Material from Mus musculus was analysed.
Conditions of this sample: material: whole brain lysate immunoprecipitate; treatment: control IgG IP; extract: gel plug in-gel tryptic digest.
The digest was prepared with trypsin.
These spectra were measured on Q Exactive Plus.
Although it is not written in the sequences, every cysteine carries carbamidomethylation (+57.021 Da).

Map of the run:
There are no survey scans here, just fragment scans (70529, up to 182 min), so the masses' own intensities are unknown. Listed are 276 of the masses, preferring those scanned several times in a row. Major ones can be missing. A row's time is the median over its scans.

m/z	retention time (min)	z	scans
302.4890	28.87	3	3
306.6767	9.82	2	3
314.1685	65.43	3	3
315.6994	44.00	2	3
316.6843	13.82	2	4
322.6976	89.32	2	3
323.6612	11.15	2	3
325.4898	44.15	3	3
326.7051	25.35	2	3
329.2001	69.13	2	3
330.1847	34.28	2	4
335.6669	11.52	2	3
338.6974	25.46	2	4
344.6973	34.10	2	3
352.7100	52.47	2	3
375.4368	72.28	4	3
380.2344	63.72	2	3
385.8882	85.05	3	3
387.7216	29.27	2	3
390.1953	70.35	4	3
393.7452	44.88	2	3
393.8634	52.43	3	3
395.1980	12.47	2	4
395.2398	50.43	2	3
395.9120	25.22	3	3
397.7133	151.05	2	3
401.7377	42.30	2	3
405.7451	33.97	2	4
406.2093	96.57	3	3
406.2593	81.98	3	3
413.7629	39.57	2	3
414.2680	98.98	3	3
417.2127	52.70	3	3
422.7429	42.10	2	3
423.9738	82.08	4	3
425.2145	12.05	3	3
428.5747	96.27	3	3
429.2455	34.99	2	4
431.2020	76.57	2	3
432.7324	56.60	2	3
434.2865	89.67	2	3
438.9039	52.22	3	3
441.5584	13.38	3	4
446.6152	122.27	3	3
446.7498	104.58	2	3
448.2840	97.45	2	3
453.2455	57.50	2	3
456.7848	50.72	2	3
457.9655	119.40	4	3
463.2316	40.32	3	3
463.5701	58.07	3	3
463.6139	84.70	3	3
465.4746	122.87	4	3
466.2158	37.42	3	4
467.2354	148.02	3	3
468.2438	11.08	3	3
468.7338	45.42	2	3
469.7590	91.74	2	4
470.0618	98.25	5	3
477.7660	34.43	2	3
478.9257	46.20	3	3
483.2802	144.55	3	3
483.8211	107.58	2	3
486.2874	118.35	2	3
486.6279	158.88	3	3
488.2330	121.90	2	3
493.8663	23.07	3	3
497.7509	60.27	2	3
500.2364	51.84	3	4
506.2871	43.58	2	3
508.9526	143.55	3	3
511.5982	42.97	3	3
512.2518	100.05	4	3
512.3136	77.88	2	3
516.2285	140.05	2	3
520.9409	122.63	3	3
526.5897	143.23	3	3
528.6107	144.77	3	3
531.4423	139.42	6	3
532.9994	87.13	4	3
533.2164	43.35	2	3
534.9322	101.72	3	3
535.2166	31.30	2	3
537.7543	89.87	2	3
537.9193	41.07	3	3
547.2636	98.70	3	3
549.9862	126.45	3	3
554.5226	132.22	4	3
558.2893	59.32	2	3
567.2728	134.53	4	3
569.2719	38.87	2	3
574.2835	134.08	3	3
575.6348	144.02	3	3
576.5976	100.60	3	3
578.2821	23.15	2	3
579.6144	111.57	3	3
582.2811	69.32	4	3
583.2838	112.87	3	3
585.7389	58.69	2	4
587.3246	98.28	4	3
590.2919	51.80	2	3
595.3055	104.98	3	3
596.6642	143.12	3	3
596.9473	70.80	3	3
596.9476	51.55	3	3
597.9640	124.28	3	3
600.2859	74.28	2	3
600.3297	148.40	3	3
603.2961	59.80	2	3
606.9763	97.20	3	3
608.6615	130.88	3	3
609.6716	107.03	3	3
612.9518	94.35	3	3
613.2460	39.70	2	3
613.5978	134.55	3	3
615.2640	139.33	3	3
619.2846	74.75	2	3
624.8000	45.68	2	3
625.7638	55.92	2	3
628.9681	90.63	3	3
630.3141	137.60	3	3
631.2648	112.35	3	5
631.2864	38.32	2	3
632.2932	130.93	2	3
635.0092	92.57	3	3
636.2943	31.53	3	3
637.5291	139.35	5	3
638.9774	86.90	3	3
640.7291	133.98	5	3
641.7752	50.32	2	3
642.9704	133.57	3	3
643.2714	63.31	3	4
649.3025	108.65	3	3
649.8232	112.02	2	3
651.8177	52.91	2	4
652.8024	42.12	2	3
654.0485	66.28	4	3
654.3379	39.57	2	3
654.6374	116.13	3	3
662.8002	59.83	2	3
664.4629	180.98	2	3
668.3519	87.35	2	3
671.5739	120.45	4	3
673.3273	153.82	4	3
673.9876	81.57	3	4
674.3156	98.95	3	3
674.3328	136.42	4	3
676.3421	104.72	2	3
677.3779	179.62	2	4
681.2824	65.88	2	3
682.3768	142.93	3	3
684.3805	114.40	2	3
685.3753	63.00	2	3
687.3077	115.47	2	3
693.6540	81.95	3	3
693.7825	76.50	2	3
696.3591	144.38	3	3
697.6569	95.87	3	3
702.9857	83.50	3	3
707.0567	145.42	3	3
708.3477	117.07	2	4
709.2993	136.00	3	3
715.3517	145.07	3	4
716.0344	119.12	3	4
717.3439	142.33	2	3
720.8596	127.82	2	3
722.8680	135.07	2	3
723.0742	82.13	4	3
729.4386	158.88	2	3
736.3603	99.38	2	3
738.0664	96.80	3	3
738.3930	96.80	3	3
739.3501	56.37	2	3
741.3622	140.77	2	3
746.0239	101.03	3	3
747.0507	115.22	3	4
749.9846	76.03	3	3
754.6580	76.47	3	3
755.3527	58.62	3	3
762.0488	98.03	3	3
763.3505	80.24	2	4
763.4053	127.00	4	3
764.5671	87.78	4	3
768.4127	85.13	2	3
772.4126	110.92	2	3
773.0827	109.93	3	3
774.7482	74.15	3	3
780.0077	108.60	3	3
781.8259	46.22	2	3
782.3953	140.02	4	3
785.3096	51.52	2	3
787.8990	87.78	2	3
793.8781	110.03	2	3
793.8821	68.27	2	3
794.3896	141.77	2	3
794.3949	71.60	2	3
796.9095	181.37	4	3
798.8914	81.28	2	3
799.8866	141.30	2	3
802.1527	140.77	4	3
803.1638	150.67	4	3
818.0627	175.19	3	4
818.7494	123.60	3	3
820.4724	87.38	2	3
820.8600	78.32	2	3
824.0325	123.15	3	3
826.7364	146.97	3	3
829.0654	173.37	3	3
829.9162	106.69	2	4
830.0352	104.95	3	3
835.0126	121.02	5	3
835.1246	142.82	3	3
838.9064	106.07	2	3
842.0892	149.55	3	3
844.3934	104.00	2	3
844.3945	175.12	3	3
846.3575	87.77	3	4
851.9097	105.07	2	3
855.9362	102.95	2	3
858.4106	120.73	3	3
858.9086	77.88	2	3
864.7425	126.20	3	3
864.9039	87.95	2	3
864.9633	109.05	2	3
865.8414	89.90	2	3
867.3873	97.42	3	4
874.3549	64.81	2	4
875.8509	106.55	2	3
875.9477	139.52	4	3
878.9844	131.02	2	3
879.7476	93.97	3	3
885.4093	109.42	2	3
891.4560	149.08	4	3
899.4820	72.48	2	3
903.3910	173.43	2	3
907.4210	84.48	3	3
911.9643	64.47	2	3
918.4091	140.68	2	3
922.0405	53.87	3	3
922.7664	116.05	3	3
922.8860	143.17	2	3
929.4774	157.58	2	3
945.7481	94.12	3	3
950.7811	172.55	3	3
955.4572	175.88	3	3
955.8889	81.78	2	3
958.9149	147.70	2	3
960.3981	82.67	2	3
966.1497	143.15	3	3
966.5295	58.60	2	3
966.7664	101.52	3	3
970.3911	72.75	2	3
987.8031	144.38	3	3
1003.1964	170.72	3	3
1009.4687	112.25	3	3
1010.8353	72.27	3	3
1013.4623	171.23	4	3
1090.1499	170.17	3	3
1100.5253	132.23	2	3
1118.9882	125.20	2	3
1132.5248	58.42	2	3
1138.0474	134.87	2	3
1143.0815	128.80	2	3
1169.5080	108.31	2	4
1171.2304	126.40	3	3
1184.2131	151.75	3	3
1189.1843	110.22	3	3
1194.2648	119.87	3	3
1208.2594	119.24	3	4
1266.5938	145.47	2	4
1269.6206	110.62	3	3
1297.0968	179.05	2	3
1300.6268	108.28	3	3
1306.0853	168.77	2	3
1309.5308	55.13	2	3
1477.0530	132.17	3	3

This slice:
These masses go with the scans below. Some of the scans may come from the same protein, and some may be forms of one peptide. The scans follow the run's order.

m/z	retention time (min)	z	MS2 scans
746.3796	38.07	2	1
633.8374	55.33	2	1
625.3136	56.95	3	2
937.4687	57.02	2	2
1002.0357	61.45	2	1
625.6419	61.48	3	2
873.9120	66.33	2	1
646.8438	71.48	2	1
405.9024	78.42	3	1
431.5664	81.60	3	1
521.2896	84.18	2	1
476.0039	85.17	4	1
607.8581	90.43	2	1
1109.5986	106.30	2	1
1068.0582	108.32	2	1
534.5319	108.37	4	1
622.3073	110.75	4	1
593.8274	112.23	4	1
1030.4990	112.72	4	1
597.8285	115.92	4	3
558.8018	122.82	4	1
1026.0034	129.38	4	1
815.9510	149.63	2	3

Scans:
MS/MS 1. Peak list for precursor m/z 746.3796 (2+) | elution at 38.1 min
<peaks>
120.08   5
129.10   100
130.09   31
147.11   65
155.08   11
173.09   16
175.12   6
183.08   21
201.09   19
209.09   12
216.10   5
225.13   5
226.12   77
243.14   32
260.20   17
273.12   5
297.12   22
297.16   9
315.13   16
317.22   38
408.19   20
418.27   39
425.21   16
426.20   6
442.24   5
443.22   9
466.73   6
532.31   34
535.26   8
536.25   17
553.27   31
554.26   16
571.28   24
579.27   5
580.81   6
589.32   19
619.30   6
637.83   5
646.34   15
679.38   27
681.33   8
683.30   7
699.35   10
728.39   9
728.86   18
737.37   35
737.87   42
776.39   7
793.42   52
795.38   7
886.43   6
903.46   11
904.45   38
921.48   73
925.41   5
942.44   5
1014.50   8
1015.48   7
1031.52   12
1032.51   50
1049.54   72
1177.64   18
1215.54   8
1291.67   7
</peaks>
Shortlist:
1. EANKQQNFNTGIK (99%)
Source protein: Spectrin alpha chain, non-erythrocytic 1 (Sptan1, P16546)
Fragment ions: 120.08 = F immonium, 129.10 = y1-H2O, 130.09 = y1-NH3, 147.11 = y1, 173.09 = a2, 183.08 = b2-H2O, 201.09 = b2, 216.10 = int. NT, 243.14 = int. NK, 260.20 = y2, 273.12 = int. NTG, 297.12 = b3-H2O, 315.13 = b3, 317.22 = y3, 418.27 = y4, 425.21 = b4-H2O, 443.22 = b4, 532.31 = y5, 553.27 = b5-H2O, 554.26 = b5-NH3, 571.28 = b5, 579.27 = b10-H2O 2+, 580.81 = y10-NH3 2+, 589.32 = y10 2+, 637.83 = y11-NH3 2+, 646.34 = y11 2+, 679.38 = y6, 681.33 = b6-H2O, 737.37 = p-H2O 2+, 737.87 = p-NH3 2+, 776.39 = y7-NH3, 793.42 = y7, 795.38 = b7-H2O, 903.46 = y8-H2O, 904.45 = y8-NH3, 921.48 = y8, 942.44 = b8-H2O, 1031.52 = y9-H2O, 1032.51 = y9-NH3, 1049.54 = y9, 1177.64 = y10, 1215.54 = b11-NH3, 1291.67 = y11

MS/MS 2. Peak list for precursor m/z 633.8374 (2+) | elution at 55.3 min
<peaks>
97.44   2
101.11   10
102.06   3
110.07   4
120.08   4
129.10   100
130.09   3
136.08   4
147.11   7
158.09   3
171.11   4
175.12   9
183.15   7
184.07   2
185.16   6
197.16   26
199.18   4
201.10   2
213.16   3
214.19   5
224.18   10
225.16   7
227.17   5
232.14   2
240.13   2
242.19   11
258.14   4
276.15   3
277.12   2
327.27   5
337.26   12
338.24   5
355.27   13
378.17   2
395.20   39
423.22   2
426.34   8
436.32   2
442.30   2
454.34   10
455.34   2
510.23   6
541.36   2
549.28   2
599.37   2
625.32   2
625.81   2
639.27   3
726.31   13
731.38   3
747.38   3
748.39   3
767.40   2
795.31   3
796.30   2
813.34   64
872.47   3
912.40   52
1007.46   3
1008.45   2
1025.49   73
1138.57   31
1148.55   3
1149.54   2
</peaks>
Shortlist:
1. KLLVSSEDYGR (99%)
Source protein: Spectrin alpha chain, non-erythrocytic 1 (Sptan1, P16546)
Fragment ions: 101.11 = a1, 102.06 = E immonium, 136.08 = Y immonium, 158.09 = y1-NH3, 175.12 = y1, 185.16 = int. LV-CO, 199.18 = int. LL-CO, 213.16 = int. LV, 214.19 = a2, 224.18 = b2-H2O, 225.16 = b2-NH3, 227.17 = int. LL, 232.14 = y2, 242.19 = b2, 327.27 = a3, 337.26 = b3-H2O, 338.24 = b3-NH3, 355.27 = b3, 378.17 = y3-NH3, 395.20 = y3, 426.34 = a4, 436.32 = b4-H2O, 454.34 = b4, 510.23 = y4, 541.36 = b5, 625.32 = p-NH3 2+, 639.27 = y5, 726.31 = y6, 813.34 = y7, 872.47 = b8, 912.40 = y8, 1025.49 = y9, 1138.57 = y10

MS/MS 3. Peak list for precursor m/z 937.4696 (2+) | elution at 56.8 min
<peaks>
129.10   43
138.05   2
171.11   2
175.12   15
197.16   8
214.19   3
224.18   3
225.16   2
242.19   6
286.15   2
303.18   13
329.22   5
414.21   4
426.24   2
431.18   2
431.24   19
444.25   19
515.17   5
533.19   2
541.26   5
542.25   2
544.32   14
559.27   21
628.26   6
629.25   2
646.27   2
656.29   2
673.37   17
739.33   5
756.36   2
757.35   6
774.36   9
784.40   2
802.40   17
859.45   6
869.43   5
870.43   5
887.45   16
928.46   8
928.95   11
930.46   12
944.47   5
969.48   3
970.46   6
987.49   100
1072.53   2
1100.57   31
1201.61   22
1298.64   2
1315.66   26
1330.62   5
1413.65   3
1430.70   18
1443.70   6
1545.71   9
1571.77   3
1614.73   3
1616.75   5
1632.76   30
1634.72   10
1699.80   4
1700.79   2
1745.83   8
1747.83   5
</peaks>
Shortlist:
1. KLSDDNTIGQEEIQQR (99%)
Source protein: Spectrin alpha chain, non-erythrocytic 1 (Sptan1, P16546)
Fragment ions: 171.11 = int. IG, 175.12 = y1, 214.19 = a2, 224.18 = b2-H2O, 225.16 = b2-NH3, 242.19 = b2, 286.15 = y2-NH3, 303.18 = y2, 329.22 = b3, 414.21 = y3-NH3, 426.24 = b4-H2O, 431.24 = y3, 444.25 = b4, 541.26 = b5-H2O, 542.25 = b5-NH3, 544.32 = y4, 559.27 = b5, 656.29 = b6-NH3, 673.37 = y5, 756.36 = b7-H2O, 757.35 = b7-NH3, 774.36 = b7, 784.40 = y6-H2O, 802.40 = y6, 859.45 = a8, 869.43 = b8-H2O, 870.43 = b8-NH3, 887.45 = b8, 928.46 = p-H2O 2+, 928.95 = p-NH3 2+, 930.46 = y7, 944.47 = b9, 969.48 = y8-H2O, 970.46 = y8-NH3, 987.49 = y8, 1072.53 = b10, 1100.57 = y9, 1201.61 = y10, 1298.64 = y11-NH3, 1315.66 = y11, 1330.62 = b12, 1413.65 = y12-NH3, 1430.70 = y12, 1443.70 = b13, 1545.71 = y13, 1571.77 = b14, 1614.73 = y14-H2O, 1632.76 = y14, 1699.80 = b15, 1745.83 = y15

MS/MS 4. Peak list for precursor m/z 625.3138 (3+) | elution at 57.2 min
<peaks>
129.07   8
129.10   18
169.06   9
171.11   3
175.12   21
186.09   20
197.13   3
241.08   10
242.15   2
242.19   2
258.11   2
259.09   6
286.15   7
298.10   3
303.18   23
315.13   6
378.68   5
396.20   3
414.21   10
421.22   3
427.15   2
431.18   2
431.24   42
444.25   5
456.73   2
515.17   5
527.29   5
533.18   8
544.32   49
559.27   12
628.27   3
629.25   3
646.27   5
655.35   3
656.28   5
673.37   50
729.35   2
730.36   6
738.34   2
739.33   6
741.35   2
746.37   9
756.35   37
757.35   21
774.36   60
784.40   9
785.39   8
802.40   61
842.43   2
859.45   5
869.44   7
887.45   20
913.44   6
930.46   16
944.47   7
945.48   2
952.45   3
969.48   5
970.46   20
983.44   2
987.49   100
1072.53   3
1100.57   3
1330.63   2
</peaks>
Same neutral mass as scan 3, in a different charge state and at about the same time. The peaks in common include that scan's y2, y3, y4, y5, y6, y7, y8 and y9.
Shortlist:
1. KLSDDNTIGQEEIQQR (99%)
Source protein: Spectrin alpha chain, non-erythrocytic 1 (Sptan1, P16546)
Fragment ions: 171.11 = int. IG, 175.12 = y1, 186.09 = int. GQ, 241.08 = int. EE-H2O, 242.15 = int. IQ, 242.19 = b2, 258.11 = int. QE, 259.09 = int. EE, 286.15 = y2-NH3, 303.18 = y2, 315.13 = int. GQE, 378.68 = b7-H2O 2+, 414.21 = y3-NH3, 431.18 = int. LSDD, 431.24 = y3, 444.25 = b4, 456.73 = y7-H2O 2+, 527.29 = y4-NH3, 544.32 = y4, 559.27 = b5, 655.35 = y5-H2O, 656.28 = b6-NH3, 673.37 = y5, 746.37 = a7, 756.35 = b7-H2O, 757.35 = b7-NH3, 774.36 = b7, 784.40 = y6-H2O, 785.39 = y6-NH3, 802.40 = y6, 859.45 = a8, 869.44 = b8-H2O, 887.45 = b8, 913.44 = y7-NH3, 930.46 = y7, 944.47 = b9, 969.48 = y8-H2O, 970.46 = y8-NH3, 987.49 = y8, 1072.53 = b10, 1100.57 = y9, 1330.63 = b12

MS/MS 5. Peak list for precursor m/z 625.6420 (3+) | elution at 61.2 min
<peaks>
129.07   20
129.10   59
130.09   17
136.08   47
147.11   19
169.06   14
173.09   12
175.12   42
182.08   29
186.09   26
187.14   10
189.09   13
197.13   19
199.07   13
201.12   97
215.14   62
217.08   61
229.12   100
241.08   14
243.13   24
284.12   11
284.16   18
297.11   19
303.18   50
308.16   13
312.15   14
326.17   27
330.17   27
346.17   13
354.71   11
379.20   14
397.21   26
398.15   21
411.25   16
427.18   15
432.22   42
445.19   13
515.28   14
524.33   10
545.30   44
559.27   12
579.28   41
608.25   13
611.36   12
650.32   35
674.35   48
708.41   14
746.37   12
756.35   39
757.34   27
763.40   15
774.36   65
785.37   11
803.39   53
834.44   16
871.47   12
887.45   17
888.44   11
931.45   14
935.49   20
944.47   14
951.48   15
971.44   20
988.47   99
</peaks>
Compared with scan 3, the neutral mass is about 0.98 Da heavier. Recurring here: that scan's b5, b7, b8, b9, y1 and y2. Shifted by that mass: that scan's y3 to 432.22, y4 to 545.30, y5 to 674.35, y6 to 803.39, y7 to 931.45.
Shortlist:
1. KLSDDNTIGQEEIQ(+0.98)QR (95%)
2. KLSDDNTIGQEEIQQ(+0.98)R (5%)
Positional isomers that this scan does not fully resolve.
Source protein: Spectrin alpha chain, non-erythrocytic 1 (Sptan1, P16546)
Fragment ions (top candidate): 175.12 = y1, 303.18 = y2, 432.22 = y3, 545.30 = y4, 559.27 = b5, 650.32 = y11-NH3 2+, 674.35 = y5, 746.37 = a7, 756.35 = b7-H2O, 757.34 = b7-NH3, 774.36 = b7, 785.37 = y6-H2O, 803.39 = y6, 887.45 = b8, 931.45 = y7, 944.47 = b9, 971.44 = y8-NH3, 988.47 = y8

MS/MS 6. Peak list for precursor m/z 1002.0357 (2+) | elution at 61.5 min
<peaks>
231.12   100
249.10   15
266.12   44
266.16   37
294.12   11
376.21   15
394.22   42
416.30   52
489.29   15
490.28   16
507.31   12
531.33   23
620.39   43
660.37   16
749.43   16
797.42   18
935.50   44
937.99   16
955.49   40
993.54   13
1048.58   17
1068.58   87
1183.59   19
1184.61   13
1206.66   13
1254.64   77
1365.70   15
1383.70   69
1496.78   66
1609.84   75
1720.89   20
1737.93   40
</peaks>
Shortlist:
1. KHQLLEADISAHEDRLK (99%)
Source protein: Spectrin alpha chain, non-erythrocytic 1 (Sptan1, P16546)
Fragment ions: 266.12 = int. HQ, 266.16 = b2, 376.21 = b3-H2O, 394.22 = b3, 416.30 = y3, 489.29 = b4-H2O, 490.28 = b4-NH3, 507.31 = b4, 531.33 = y4, 620.39 = b5, 660.37 = y5, 749.43 = b6, 797.42 = y6, 935.50 = b8, 937.99 = y16 2+, 955.49 = y8, 993.54 = p-NH3 2+, 1048.58 = b9, 1068.58 = y9, 1183.59 = y10, 1206.66 = b11, 1254.64 = y11, 1365.70 = y12-H2O, 1383.70 = y12, 1496.78 = y13, 1609.84 = y14, 1720.89 = y15-NH3, 1737.93 = y15

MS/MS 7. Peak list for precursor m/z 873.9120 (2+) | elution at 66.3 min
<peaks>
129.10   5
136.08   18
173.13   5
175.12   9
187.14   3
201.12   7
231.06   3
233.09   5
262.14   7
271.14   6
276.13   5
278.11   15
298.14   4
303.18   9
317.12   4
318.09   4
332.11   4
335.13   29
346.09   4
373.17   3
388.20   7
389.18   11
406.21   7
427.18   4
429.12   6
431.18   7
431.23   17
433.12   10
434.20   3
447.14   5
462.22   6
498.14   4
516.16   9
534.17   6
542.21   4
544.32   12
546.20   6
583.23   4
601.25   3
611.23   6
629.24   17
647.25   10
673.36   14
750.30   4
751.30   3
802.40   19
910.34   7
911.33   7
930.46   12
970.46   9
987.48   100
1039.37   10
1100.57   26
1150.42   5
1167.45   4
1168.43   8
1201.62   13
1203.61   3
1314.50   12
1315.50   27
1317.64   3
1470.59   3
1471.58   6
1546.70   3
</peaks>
Against scan 5, the neutral mass is about 128.09 Da lighter. Shared peaks include that scan's y1 and y2. Moved by the same mass: that scan's b5 to 431.18 (b4 here).
Shortlist:
1. LSDDN(+0.98)TIGQEEIQQR (99%)
Source protein: Spectrin alpha chain, non-erythrocytic 1 (Sptan1, P16546)
Fragment ions: 173.13 = a2, 175.12 = y1, 201.12 = b2, 231.06 = int. DD, 298.14 = b3-H2O, 303.18 = y2, 318.09 = int. SDD, 332.11 = int. DN(+0.98)T, 346.09 = int. DDN(+0.98), 431.18 = b4, 431.23 = y3, 433.12 = int. SDDN(+0.98), 447.14 = int. DDN(+0.98)T, 544.32 = y4, 546.20 = b5, 629.24 = b6-H2O, 647.25 = b6, 673.36 = y5, 802.40 = y6, 930.46 = y7, 970.46 = y8-NH3, 987.48 = y8, 1100.57 = y9, 1201.62 = y10, 1546.70 = y13

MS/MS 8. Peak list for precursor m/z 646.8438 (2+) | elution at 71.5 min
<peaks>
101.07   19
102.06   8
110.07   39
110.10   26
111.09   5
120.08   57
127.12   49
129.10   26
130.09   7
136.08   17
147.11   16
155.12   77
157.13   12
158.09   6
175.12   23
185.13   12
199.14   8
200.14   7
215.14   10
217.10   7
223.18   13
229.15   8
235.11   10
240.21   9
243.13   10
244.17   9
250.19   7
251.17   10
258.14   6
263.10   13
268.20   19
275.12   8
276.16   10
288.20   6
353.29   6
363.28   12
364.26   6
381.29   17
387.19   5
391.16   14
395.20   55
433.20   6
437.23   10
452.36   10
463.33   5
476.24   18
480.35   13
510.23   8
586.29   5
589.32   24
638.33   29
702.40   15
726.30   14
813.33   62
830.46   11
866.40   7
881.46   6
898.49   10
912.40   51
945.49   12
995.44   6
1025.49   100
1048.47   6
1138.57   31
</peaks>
Against scan 2, the neutral mass is about 26.01 Da heavier. Recurring here: that scan's y1, y3, y4, y6, y7, y8, y9 and y10. Moved by the same mass: that scan's b2 to 268.20, b3 to 381.29, b4 to 480.35, b8 to 898.49.
Shortlist:
1. (+26.02)-KLLVSSEDYGR (90%)
Source protein: Spectrin alpha chain, non-erythrocytic 1 (Sptan1, P16546)
Fragment ions: 102.06 = E immonium, 127.12 = a1, 136.08 = Y immonium, 155.12 = b1, 158.09 = y1-NH3, 175.12 = y1, 240.21 = a2, 250.19 = b2-H2O, 251.17 = b2-NH3, 268.20 = b2, 353.29 = a3, 363.28 = b3-H2O, 364.26 = b3-NH3, 381.29 = b3, 395.20 = y3, 452.36 = a4, 463.33 = b4-NH3, 480.35 = b4, 510.23 = y4, 638.33 = p-NH3 2+, 726.30 = y6, 813.33 = y7, 881.46 = b8-NH3, 898.49 = b8, 912.40 = y8, 1025.49 = y9, 1138.57 = y10

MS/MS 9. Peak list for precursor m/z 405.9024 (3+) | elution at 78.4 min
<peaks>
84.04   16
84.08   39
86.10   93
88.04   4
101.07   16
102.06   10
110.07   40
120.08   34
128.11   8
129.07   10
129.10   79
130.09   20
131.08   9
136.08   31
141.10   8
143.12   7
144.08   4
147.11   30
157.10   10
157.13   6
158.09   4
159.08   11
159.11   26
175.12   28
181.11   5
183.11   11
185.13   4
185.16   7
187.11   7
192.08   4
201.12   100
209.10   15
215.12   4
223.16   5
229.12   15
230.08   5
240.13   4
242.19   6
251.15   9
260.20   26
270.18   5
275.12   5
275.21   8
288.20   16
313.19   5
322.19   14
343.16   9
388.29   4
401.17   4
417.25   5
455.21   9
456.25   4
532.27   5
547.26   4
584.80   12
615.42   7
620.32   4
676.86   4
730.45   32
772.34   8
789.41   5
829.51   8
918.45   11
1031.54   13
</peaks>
Shortlist:
1. DLASVN(+0.98)NLLKK (90%)
2. DLASVNN(+0.98)LLKK (5%)
Positional isomers that this scan does not fully resolve.
Source protein: Spectrin alpha chain, non-erythrocytic 1 (Sptan1, P16546)
Fragment ions (top candidate): 84.08 = K-NH3 immonium, 86.10 = L/I immonium, 88.04 = a1, 129.10 = y1-H2O, 130.09 = y1-NH3, 147.11 = y1, 201.12 = a2, 229.12 = b2, 275.21 = y2, 343.16 = int. N(+0.98)NL, 388.29 = y3, 456.25 = int. N(+0.98)NLL, 615.42 = y5, 730.45 = y6, 829.51 = y7

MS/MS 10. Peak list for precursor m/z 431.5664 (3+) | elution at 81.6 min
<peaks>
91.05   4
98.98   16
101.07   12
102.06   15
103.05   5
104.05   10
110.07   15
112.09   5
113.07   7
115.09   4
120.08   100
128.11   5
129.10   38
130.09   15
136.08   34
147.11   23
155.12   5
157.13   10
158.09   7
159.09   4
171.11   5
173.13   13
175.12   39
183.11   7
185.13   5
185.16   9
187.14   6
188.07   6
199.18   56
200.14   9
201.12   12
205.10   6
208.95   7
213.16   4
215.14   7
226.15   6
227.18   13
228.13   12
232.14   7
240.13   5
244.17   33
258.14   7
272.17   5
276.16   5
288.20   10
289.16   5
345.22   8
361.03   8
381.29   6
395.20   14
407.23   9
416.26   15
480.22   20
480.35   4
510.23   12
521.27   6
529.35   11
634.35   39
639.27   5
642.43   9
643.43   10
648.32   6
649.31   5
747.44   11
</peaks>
Shortlist:
1. (+26.02)-KLLVSSEDYGR (40%)
Source protein: Spectrin alpha chain, non-erythrocytic 1 (Sptan1, P16546), if the peptide is right
Fragment ions: 102.06 = E immonium, 112.09 = R-NH3 immonium, 136.08 = Y immonium, 155.12 = b1, 158.09 = y1-NH3, 175.12 = y1, 232.14 = y2, 381.29 = b3, 395.20 = y3, 480.35 = b4, 510.23 = y4, 639.27 = y5

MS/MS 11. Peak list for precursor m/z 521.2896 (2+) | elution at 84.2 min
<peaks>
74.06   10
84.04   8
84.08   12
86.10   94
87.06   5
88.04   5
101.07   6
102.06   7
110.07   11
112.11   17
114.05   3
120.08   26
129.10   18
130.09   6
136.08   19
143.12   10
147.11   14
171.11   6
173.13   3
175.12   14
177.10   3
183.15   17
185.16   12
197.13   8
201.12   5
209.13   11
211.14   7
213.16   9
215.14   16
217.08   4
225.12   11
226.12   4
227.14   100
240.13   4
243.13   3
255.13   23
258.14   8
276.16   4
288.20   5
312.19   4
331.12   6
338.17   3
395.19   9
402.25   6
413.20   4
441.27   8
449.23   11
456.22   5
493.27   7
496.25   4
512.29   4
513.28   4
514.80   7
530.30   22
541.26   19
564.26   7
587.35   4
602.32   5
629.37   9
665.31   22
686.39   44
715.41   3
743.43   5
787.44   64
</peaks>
Shortlist:
1. (+26.02)-DLTGVQNLR (85%)
Source protein: Spectrin alpha chain, non-erythrocytic 1 (Sptan1, P16546)
Fragment ions: 74.06 = T immonium, 84.04 = Q-NH3 immonium, 86.10 = L/I immonium, 87.06 = N immonium, 88.04 = D immonium, 101.07 = Q immonium, 114.05 = a1, 175.12 = y1, 197.13 = int. LT-H2O, 215.14 = int. LT, 227.14 = a2, 240.13 = int. TGV-H2O, 255.13 = b2, 258.14 = int. TGV, 288.20 = y2, 338.17 = b3-H2O, 395.19 = b4-H2O, 402.25 = y3, 413.20 = b4, 512.29 = p-H2O 2+, 513.28 = y4-NH3, 530.30 = y4, 629.37 = y5, 686.39 = y6, 787.44 = y7

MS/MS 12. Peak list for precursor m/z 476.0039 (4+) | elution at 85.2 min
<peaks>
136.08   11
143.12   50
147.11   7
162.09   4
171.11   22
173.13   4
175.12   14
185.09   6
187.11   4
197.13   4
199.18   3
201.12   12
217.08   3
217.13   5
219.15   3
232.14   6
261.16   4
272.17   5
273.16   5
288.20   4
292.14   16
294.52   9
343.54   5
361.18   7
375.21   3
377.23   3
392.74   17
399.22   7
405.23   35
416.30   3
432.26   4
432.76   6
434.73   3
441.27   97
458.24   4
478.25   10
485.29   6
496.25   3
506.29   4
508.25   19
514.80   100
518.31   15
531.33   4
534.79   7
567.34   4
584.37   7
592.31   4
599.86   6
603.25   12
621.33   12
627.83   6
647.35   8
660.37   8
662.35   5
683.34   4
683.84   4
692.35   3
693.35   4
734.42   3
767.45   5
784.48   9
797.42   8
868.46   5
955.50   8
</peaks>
Relative to scan 6, the neutral mass is about 102.07 Da lighter. Recurring here: scan 6's y3, y4, y5, y6 and y8. Shifted by that mass: scan 6's b3 to 292.14 (b2 here), b4 to 405.23 (b3 here), b5 to 518.31 (b4 here), b6 to 647.35 (b5 here).
Shortlist:
1. (+26.02)-HQLLEADISAHEDRLK (85%)
Source protein: Spectrin alpha chain, non-erythrocytic 1 (Sptan1, P16546)
Fragment ions: 147.11 = y1, 292.14 = b2, 377.23 = a3, 399.22 = y6 2+, 405.23 = b3, 416.30 = y3, 434.73 = y7 2+, 478.25 = y8 2+, 518.31 = b4, 531.33 = y4, 534.79 = y9 2+, 592.31 = y10 2+, 627.83 = y11 2+, 647.35 = b5, 660.37 = y5, 683.34 = y12-H2O 2+, 683.84 = y12-H2O 2+ isotope, 692.35 = y12 2+, 797.42 = y6, 868.46 = y7, 955.50 = y8

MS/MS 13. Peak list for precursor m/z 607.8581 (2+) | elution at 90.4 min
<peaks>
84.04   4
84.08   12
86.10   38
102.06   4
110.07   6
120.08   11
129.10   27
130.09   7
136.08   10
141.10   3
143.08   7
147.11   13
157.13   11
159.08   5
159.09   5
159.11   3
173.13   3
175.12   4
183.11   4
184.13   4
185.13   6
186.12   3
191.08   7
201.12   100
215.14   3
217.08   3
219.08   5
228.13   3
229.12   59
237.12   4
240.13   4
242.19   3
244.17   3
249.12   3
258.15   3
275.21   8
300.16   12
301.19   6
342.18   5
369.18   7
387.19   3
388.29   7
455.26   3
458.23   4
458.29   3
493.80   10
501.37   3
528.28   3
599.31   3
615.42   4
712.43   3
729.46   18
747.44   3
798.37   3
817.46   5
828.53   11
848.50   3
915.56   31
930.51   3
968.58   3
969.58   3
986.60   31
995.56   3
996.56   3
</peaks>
Against scan 9, the neutral mass is about 0.98 Da lighter. Shared peaks include that scan's b2, y1, y2, y3 and y5. Moved by the same mass: that scan's y6 to 729.46, y7 to 828.53.
Shortlist:
1. DLASVNNLLKK (99%)
Source protein: Spectrin alpha chain, non-erythrocytic 1 (Sptan1, P16546)
Fragment ions: 84.08 = K-NH3 immonium, 86.10 = L/I immonium, 129.10 = y1-H2O, 130.09 = y1-NH3, 147.11 = y1, 157.13 = int. LA-CO, 159.08 = int. AS, 185.13 = int. LA, 201.12 = a2, 228.13 = int. NL, 229.12 = b2, 240.13 = int. ASV-H2O, 242.19 = int. LK, 258.15 = int. ASV, 275.21 = y2, 300.16 = b3, 342.18 = int. NNL, 369.18 = b4-H2O, 387.19 = b4, 388.29 = y3, 455.26 = int. NNLL, 493.80 = y9 2+, 615.42 = y5, 712.43 = y6-NH3, 729.46 = y6, 828.53 = y7, 915.56 = y8, 968.58 = y9-H2O, 969.58 = y9-H2O isotope, 986.60 = y9

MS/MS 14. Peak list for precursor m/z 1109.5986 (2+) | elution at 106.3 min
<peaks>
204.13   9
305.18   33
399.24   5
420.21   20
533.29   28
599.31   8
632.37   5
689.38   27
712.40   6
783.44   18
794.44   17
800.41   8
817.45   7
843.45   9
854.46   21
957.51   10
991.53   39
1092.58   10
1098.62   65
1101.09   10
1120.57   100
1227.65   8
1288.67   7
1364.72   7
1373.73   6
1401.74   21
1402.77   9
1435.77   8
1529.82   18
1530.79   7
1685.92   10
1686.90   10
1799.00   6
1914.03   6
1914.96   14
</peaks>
Shortlist:
1. RLEAELAAHEPAIQGVLDTGK (99%)
Source protein: Spectrin alpha chain, non-erythrocytic 1 (Sptan1, P16546)
Fragment ions: 204.13 = y2, 305.18 = y3, 399.24 = b3, 420.21 = y4, 533.29 = y5, 599.31 = b5, 632.37 = y6, 689.38 = y7, 712.40 = b6, 783.44 = b7, 800.41 = y8-NH3, 817.45 = y8, 843.45 = b16 2+, 854.46 = b8, 957.51 = b18 2+, 991.53 = b9, 1092.58 = a10, 1098.62 = y11, 1101.09 = p-NH3 2+, 1120.57 = b10, 1227.65 = y12, 1288.67 = b12, 1364.72 = y13, 1401.74 = b13, 1435.77 = y14, 1529.82 = b14, 1685.92 = b16, 1799.00 = b17, 1914.03 = b18

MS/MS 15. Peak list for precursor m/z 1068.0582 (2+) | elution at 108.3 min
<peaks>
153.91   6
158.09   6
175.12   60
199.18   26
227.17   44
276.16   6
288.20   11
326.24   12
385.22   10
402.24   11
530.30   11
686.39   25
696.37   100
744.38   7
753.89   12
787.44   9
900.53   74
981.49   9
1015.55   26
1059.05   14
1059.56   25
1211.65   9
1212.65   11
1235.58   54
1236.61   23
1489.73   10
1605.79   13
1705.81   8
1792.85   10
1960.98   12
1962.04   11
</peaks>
Against scan 11, this peptide measures about 1093.54 Da heavier. Recurring here: that scan's y1, y2, y3, y4, y6 and y7.
Shortlist:
1. LLVSSEDYGRDLTGVQNLR (99%)
Source protein: Spectrin alpha chain, non-erythrocytic 1 (Sptan1, P16546)
Fragment ions: 158.09 = y1-NH3, 175.12 = y1, 199.18 = a2, 227.17 = b2, 288.20 = y2, 326.24 = b3, 385.22 = y3-NH3, 402.24 = y3, 530.30 = y4, 686.39 = y6, 696.37 = y12 2+, 744.38 = b7, 753.89 = b14 2+, 787.44 = y7, 900.53 = y8, 1015.55 = y9, 1059.05 = p-H2O 2+, 1059.56 = p-NH3 2+, 1211.65 = y11-NH3, 1212.65 = y11-NH3 isotope, 1235.58 = b11, 1489.73 = b14-NH3, 1605.79 = b15, 1705.81 = y15-NH3, 1792.85 = y16-NH3, 1960.98 = b18

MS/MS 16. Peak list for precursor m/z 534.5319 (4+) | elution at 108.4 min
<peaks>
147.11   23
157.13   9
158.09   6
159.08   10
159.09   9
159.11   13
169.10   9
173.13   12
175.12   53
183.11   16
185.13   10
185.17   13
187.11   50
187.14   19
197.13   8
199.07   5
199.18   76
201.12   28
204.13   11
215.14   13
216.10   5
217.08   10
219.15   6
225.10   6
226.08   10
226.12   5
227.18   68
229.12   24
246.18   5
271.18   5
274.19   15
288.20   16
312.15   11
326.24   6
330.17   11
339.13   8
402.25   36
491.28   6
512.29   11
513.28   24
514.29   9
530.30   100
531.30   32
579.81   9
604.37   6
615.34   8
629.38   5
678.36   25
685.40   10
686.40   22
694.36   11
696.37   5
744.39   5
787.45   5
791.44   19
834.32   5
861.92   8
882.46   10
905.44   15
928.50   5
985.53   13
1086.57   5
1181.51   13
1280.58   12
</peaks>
The same neutral mass as scan 15, in a different charge state and at about the same time. Shared peaks include scan 15's b3, y1, y2, y3, y4, y6, y7 and y12 2+.
Shortlist:
1. LLVSSEDYGRDLTGVQNLR (99%)
Source protein: Spectrin alpha chain, non-erythrocytic 1 (Sptan1, P16546)
Fragment ions: 158.09 = y1-NH3, 159.08 = int. TG, 159.11 = int. VS-CO, 169.10 = int. VS-H2O, 175.12 = y1, 187.11 = int. VS, 187.14 = int. LT-CO, 197.13 = int. LT-H2O, 199.07 = int. SE-H2O, 199.18 = a2, 201.12 = int. DL-CO, 215.14 = int. LT, 217.08 = int. SE, 227.18 = b2, 229.12 = int. DL, 271.18 = y2-NH3, 288.20 = y2, 312.15 = int. DLT-H2O, 326.24 = b3, 330.17 = int. DLT, 402.25 = y3, 512.29 = y4-H2O, 513.28 = y4-NH3, 530.30 = y4, 629.38 = y5, 686.40 = y6, 696.37 = y12 2+, 787.45 = y7, 861.92 = y15 2+, 905.44 = y16 2+

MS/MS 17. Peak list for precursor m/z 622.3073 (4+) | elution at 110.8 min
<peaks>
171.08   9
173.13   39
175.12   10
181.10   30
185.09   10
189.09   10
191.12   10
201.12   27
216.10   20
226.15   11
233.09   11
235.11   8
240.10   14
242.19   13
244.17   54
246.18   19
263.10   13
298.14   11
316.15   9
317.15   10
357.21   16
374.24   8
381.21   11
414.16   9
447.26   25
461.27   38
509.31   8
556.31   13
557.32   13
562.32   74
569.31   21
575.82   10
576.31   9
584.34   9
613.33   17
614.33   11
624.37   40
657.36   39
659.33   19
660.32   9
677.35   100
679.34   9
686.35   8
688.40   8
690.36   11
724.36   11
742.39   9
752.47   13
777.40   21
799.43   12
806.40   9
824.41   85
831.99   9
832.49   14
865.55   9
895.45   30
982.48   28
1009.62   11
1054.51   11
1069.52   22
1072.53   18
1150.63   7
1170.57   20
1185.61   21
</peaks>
Shortlist:
1. LKDLNSQADSLMTSSAFDTSQVK (99%)
Source protein: Spectrin alpha chain, non-erythrocytic 1 (Sptan1, P16546)
Fragment ions: 171.08 = int. TS-H2O, 173.13 = int. SL-CO, 189.09 = int. TS, 201.12 = int. SL, 216.10 = int. SQ, 233.09 = int. MT, 235.11 = int. FD-CO, 242.19 = b2, 246.18 = y2, 263.10 = int. FD, 298.14 = int. DSL-H2O, 316.15 = int. DSL, 317.15 = int. TSQ, 357.21 = b3, 374.24 = y3, 461.27 = y4, 562.32 = y5, 584.34 = b5, 659.33 = y6-H2O, 660.32 = y6-NH3, 677.35 = y6, 799.43 = b7, 806.40 = y7-H2O, 824.41 = y7, 895.45 = y8, 982.48 = y9, 1054.51 = b10-H2O, 1069.52 = y10, 1072.53 = b10, 1170.57 = y11, 1185.61 = b11

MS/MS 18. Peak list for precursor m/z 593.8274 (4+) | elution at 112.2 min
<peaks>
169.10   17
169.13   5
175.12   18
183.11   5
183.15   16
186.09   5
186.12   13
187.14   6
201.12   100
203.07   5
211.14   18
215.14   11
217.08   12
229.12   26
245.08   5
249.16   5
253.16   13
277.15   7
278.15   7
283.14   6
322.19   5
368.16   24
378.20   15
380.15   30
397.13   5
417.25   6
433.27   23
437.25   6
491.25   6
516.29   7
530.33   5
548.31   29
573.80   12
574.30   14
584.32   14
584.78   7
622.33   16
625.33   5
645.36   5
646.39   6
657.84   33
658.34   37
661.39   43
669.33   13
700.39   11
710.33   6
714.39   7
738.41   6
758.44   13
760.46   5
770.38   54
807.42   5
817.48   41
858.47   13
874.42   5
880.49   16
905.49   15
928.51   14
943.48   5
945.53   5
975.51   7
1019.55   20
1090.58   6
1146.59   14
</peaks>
Shortlist:
1. (+26.02)-RLEAELAAHEPAIQGVLDTGKK (65%)
Source protein: Spectrin alpha chain, non-erythrocytic 1 (Sptan1, P16546), if the peptide is right
Fragment ions: 322.19 = y6-H2O 2+, 433.27 = y4, 548.31 = y5, 573.80 = b10 2+, 574.30 = b10 2+ isotope, 622.33 = b11 2+, 625.33 = b5, 657.84 = b12 2+, 658.34 = b12 2+ isotope, 661.39 = y6, 714.39 = b13 2+, 738.41 = b6, 760.46 = y7, 817.48 = y8, 880.49 = b8, 928.51 = y9-NH3, 945.53 = y9, 1146.59 = b10

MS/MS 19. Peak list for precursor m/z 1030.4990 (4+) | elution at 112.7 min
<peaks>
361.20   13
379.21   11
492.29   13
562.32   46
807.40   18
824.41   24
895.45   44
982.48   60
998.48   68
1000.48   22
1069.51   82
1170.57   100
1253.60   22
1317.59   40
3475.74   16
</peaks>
Shortlist:
1. HQLLEADISAHEDRLKDLNSQADSLM(+15.99)TSSAFDTSQVK at M+2 (60%)
2. HQLLEADISAHEDRLKDLN(+0.98)SQADSLM(+15.99)TSSAFDTSQVK at M+1 (25%)
3. HQLLEADISAHEDRLKDLNSQ(+0.98)ADSLM(+15.99)TSSAFDTSQVK at M+1 (5%)
The 1 Da shift has two readings: isotope or deamidation.
Source protein: Spectrin alpha chain, non-erythrocytic 1 (Sptan1, P16546)
Fragment ions (top candidate): 361.20 = b3-H2O, 379.21 = b3, 492.29 = b4, 562.32 = y5, 807.40 = b7, 824.41 = y7, 895.45 = y8, 982.48 = y9, 1069.51 = y10, 1170.57 = y11, 1253.60 = y12-CH4SO, 1317.59 = y12

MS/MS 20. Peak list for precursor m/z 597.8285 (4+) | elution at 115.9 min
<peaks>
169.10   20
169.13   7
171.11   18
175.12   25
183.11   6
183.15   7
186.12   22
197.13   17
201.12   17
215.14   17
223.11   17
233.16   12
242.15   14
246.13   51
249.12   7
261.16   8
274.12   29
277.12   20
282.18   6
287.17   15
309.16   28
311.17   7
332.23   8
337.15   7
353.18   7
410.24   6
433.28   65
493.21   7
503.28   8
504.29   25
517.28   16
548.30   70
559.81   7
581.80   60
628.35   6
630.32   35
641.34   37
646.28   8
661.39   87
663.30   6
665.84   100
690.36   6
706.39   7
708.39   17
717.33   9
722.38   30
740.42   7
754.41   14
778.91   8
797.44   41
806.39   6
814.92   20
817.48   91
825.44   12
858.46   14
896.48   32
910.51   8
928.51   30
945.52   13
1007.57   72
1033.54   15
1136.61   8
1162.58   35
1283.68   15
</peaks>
Shortlist:
1. (+42.01)-RLEAELAAHEPAIQGVLDTGKK (65%)
Source protein: Spectrin alpha chain, non-erythrocytic 1 (Sptan1, P16546), if the peptide is right
Fragment ions: 169.10 = int. PA, 186.12 = int. GK, 242.15 = int. IQ, 282.18 = int. PAI, 287.17 = int. TGK, 332.23 = y3, 410.24 = int. PAIQ, 433.28 = y4, 517.28 = b9 2+, 548.30 = y5, 581.80 = b10 2+, 630.32 = b11 2+, 661.39 = y6, 665.84 = b12 2+, 722.38 = b13 2+, 754.41 = b6, 814.92 = b15 2+, 817.48 = y8, 825.44 = b7, 896.48 = b8, 928.51 = y9-NH3, 1033.54 = b9, 1162.58 = b10

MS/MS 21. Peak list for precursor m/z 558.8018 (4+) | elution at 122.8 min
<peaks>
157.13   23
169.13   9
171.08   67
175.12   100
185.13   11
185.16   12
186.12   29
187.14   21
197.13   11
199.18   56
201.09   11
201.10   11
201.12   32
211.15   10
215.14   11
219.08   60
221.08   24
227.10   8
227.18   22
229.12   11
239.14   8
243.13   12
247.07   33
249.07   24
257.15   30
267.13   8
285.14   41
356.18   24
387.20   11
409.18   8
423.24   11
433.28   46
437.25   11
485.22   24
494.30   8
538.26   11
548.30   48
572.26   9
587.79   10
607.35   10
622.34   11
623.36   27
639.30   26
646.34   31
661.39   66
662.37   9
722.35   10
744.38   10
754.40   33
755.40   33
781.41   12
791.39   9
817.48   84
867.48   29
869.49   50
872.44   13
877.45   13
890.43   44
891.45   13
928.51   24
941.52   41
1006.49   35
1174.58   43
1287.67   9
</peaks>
Shortlist:
1. (+42.01)-LEAELAAHEPAIQGVLDTGKK (85%)
Source protein: Spectrin alpha chain, non-erythrocytic 1 (Sptan1, P16546)
Fragment ions: 257.15 = a2, 267.13 = b2-H2O, 285.14 = b2, 356.18 = b3, 433.28 = y4, 485.22 = b4, 548.30 = y5, 587.79 = b11 2+, 661.39 = y6, 817.48 = y8, 877.45 = b8, 928.51 = y9-NH3, 1006.49 = b9, 1174.58 = b11, 1287.67 = b12

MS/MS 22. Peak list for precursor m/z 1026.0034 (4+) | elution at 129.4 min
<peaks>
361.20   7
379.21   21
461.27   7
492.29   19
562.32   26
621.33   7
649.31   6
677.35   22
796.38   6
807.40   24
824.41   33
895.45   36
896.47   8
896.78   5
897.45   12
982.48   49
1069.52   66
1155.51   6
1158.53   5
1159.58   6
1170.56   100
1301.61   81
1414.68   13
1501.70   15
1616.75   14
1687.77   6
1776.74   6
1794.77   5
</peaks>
Against scan 17, the neutral mass is about 1614.78 Da heavier. The peaks in common include scan 17's y4, y5, y6, y7, y8, y9, y10 and y11.
Shortlist:
1. HQLLEADISAHEDRLKDLNSQADSLMTSSAFDTSQVK (90%)
Source protein: Spectrin alpha chain, non-erythrocytic 1 (Sptan1, P16546)
Fragment ions: 361.20 = b3-H2O, 379.21 = b3, 461.27 = y4, 492.29 = b4, 562.32 = y5, 621.33 = b5, 677.35 = y6, 807.40 = b7, 824.41 = y7, 895.45 = y8, 982.48 = y9, 1069.52 = y10, 1170.56 = y11, 1301.61 = y12, 1414.68 = y13, 1501.70 = y14, 1616.75 = y15, 1687.77 = y16

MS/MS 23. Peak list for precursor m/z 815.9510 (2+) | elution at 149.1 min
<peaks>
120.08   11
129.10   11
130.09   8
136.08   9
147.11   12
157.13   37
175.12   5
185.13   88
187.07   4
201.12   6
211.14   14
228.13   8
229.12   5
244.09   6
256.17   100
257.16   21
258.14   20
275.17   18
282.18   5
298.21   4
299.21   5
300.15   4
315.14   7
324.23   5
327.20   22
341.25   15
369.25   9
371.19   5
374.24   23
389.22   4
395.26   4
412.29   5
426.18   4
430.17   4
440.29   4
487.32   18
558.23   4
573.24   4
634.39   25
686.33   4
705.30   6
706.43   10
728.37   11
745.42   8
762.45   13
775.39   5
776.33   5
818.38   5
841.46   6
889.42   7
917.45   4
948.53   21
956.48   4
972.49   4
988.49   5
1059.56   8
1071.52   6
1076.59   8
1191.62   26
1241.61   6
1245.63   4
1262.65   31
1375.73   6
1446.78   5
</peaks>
Shortlist:
1. LAALADQWQFLVQK (99%)
Source protein: Spectrin alpha chain, non-erythrocytic 1 (Sptan1, P16546)
Fragment ions: 120.08 = F immonium, 129.10 = y1-H2O, 130.09 = y1-NH3, 147.11 = y1, 157.13 = a2, 185.13 = b2, 187.07 = int. AD, 228.13 = int. VQ, 244.09 = int. DQ, 256.17 = b3, 258.14 = y2-NH3, 275.17 = y2, 300.15 = int. LAD, 327.20 = int. AALA, 341.25 = a4, 369.25 = b4, 371.19 = int. ALAD, 374.24 = y3, 389.22 = int. QFL, 412.29 = a5, 430.17 = int. DQW, 440.29 = b5, 487.32 = y4, 558.23 = int. DQWQ, 634.39 = y5, 745.42 = y6-NH3, 762.45 = y6, 948.53 = y7, 1059.56 = y8-NH3, 1076.59 = y8, 1191.62 = y9, 1245.63 = y10-NH3, 1262.65 = y10, 1375.73 = y11, 1446.78 = y12
Likely interfering peptide: DLTQAPPPSGLQGLDDIGYIGYR (3+), giving 175.12 = y1, 229.12 = b2, 728.37 = y6, 841.46 = y7, 956.48 = y8, 1241.61 = y11

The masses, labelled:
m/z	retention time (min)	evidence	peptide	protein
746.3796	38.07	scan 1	EANKQQNFNTGIK	Sptan1
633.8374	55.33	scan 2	KLLVSSEDYGR	Sptan1
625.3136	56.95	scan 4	KLSDDNTIGQEEIQQR	Sptan1
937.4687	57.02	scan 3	KLSDDNTIGQEEIQQR	Sptan1
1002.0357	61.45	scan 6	KHQLLEADISAHEDRLK	Sptan1
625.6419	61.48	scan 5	KLSDDNTIGQEEIQ(+0.98)QR (site uncertain)	Sptan1
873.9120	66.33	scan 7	LSDDN(+0.98)TIGQEEIQQR	Sptan1
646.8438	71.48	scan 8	(+26.02)-KLLVSSEDYGR	Sptan1
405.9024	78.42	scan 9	DLASVN(+0.98)NLLKK (site uncertain)	Sptan1
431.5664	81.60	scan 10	(+26.02)-KLLVSSEDYGR (only a guess)	Sptan1, if the peptide is right
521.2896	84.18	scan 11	(+26.02)-DLTGVQNLR	Sptan1
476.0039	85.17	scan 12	(+26.02)-HQLLEADISAHEDRLK	Sptan1
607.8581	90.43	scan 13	DLASVNNLLKK	Sptan1
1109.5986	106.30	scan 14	RLEAELAAHEPAIQGVLDTGK	Sptan1
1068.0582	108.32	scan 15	LLVSSEDYGRDLTGVQNLR	Sptan1
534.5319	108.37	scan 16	LLVSSEDYGRDLTGVQNLR	Sptan1
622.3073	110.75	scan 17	LKDLNSQADSLMTSSAFDTSQVK	Sptan1
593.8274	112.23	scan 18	(+26.02)-RLEAELAAHEPAIQGVLDTGKK (uncertain)	Sptan1, if the peptide is right
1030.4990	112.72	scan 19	HQLLEADISAHEDRLKDLNSQADSLM(+15.99)TSSAFDTSQVK at M+2 (uncertain)	Sptan1
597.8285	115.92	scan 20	(+42.01)-RLEAELAAHEPAIQGVLDTGKK (uncertain)	Sptan1, if the peptide is right
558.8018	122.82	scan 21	(+42.01)-LEAELAAHEPAIQGVLDTGKK	Sptan1
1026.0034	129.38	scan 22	HQLLEADISAHEDRLKDLNSQADSLMTSSAFDTSQVK	Sptan1
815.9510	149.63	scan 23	LAALADQWQFLVQK	Sptan1

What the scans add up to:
- Scans 1, 2, 3, 4, 5, 6, 7, 8, 9, 11, 12, 13, 14, 15, 16, 17, 19, 21, 22 and 23: 14 peptides of Spectrin alpha chain, non-erythrocytic 1 (Sptan1, P16546). These scans cover residues 1633-1646, 1656-1668, 1689-1736, 1784-1803 and 1808-1844 of its 2472 residues. Scans 10, 18 and 20 may belong here too.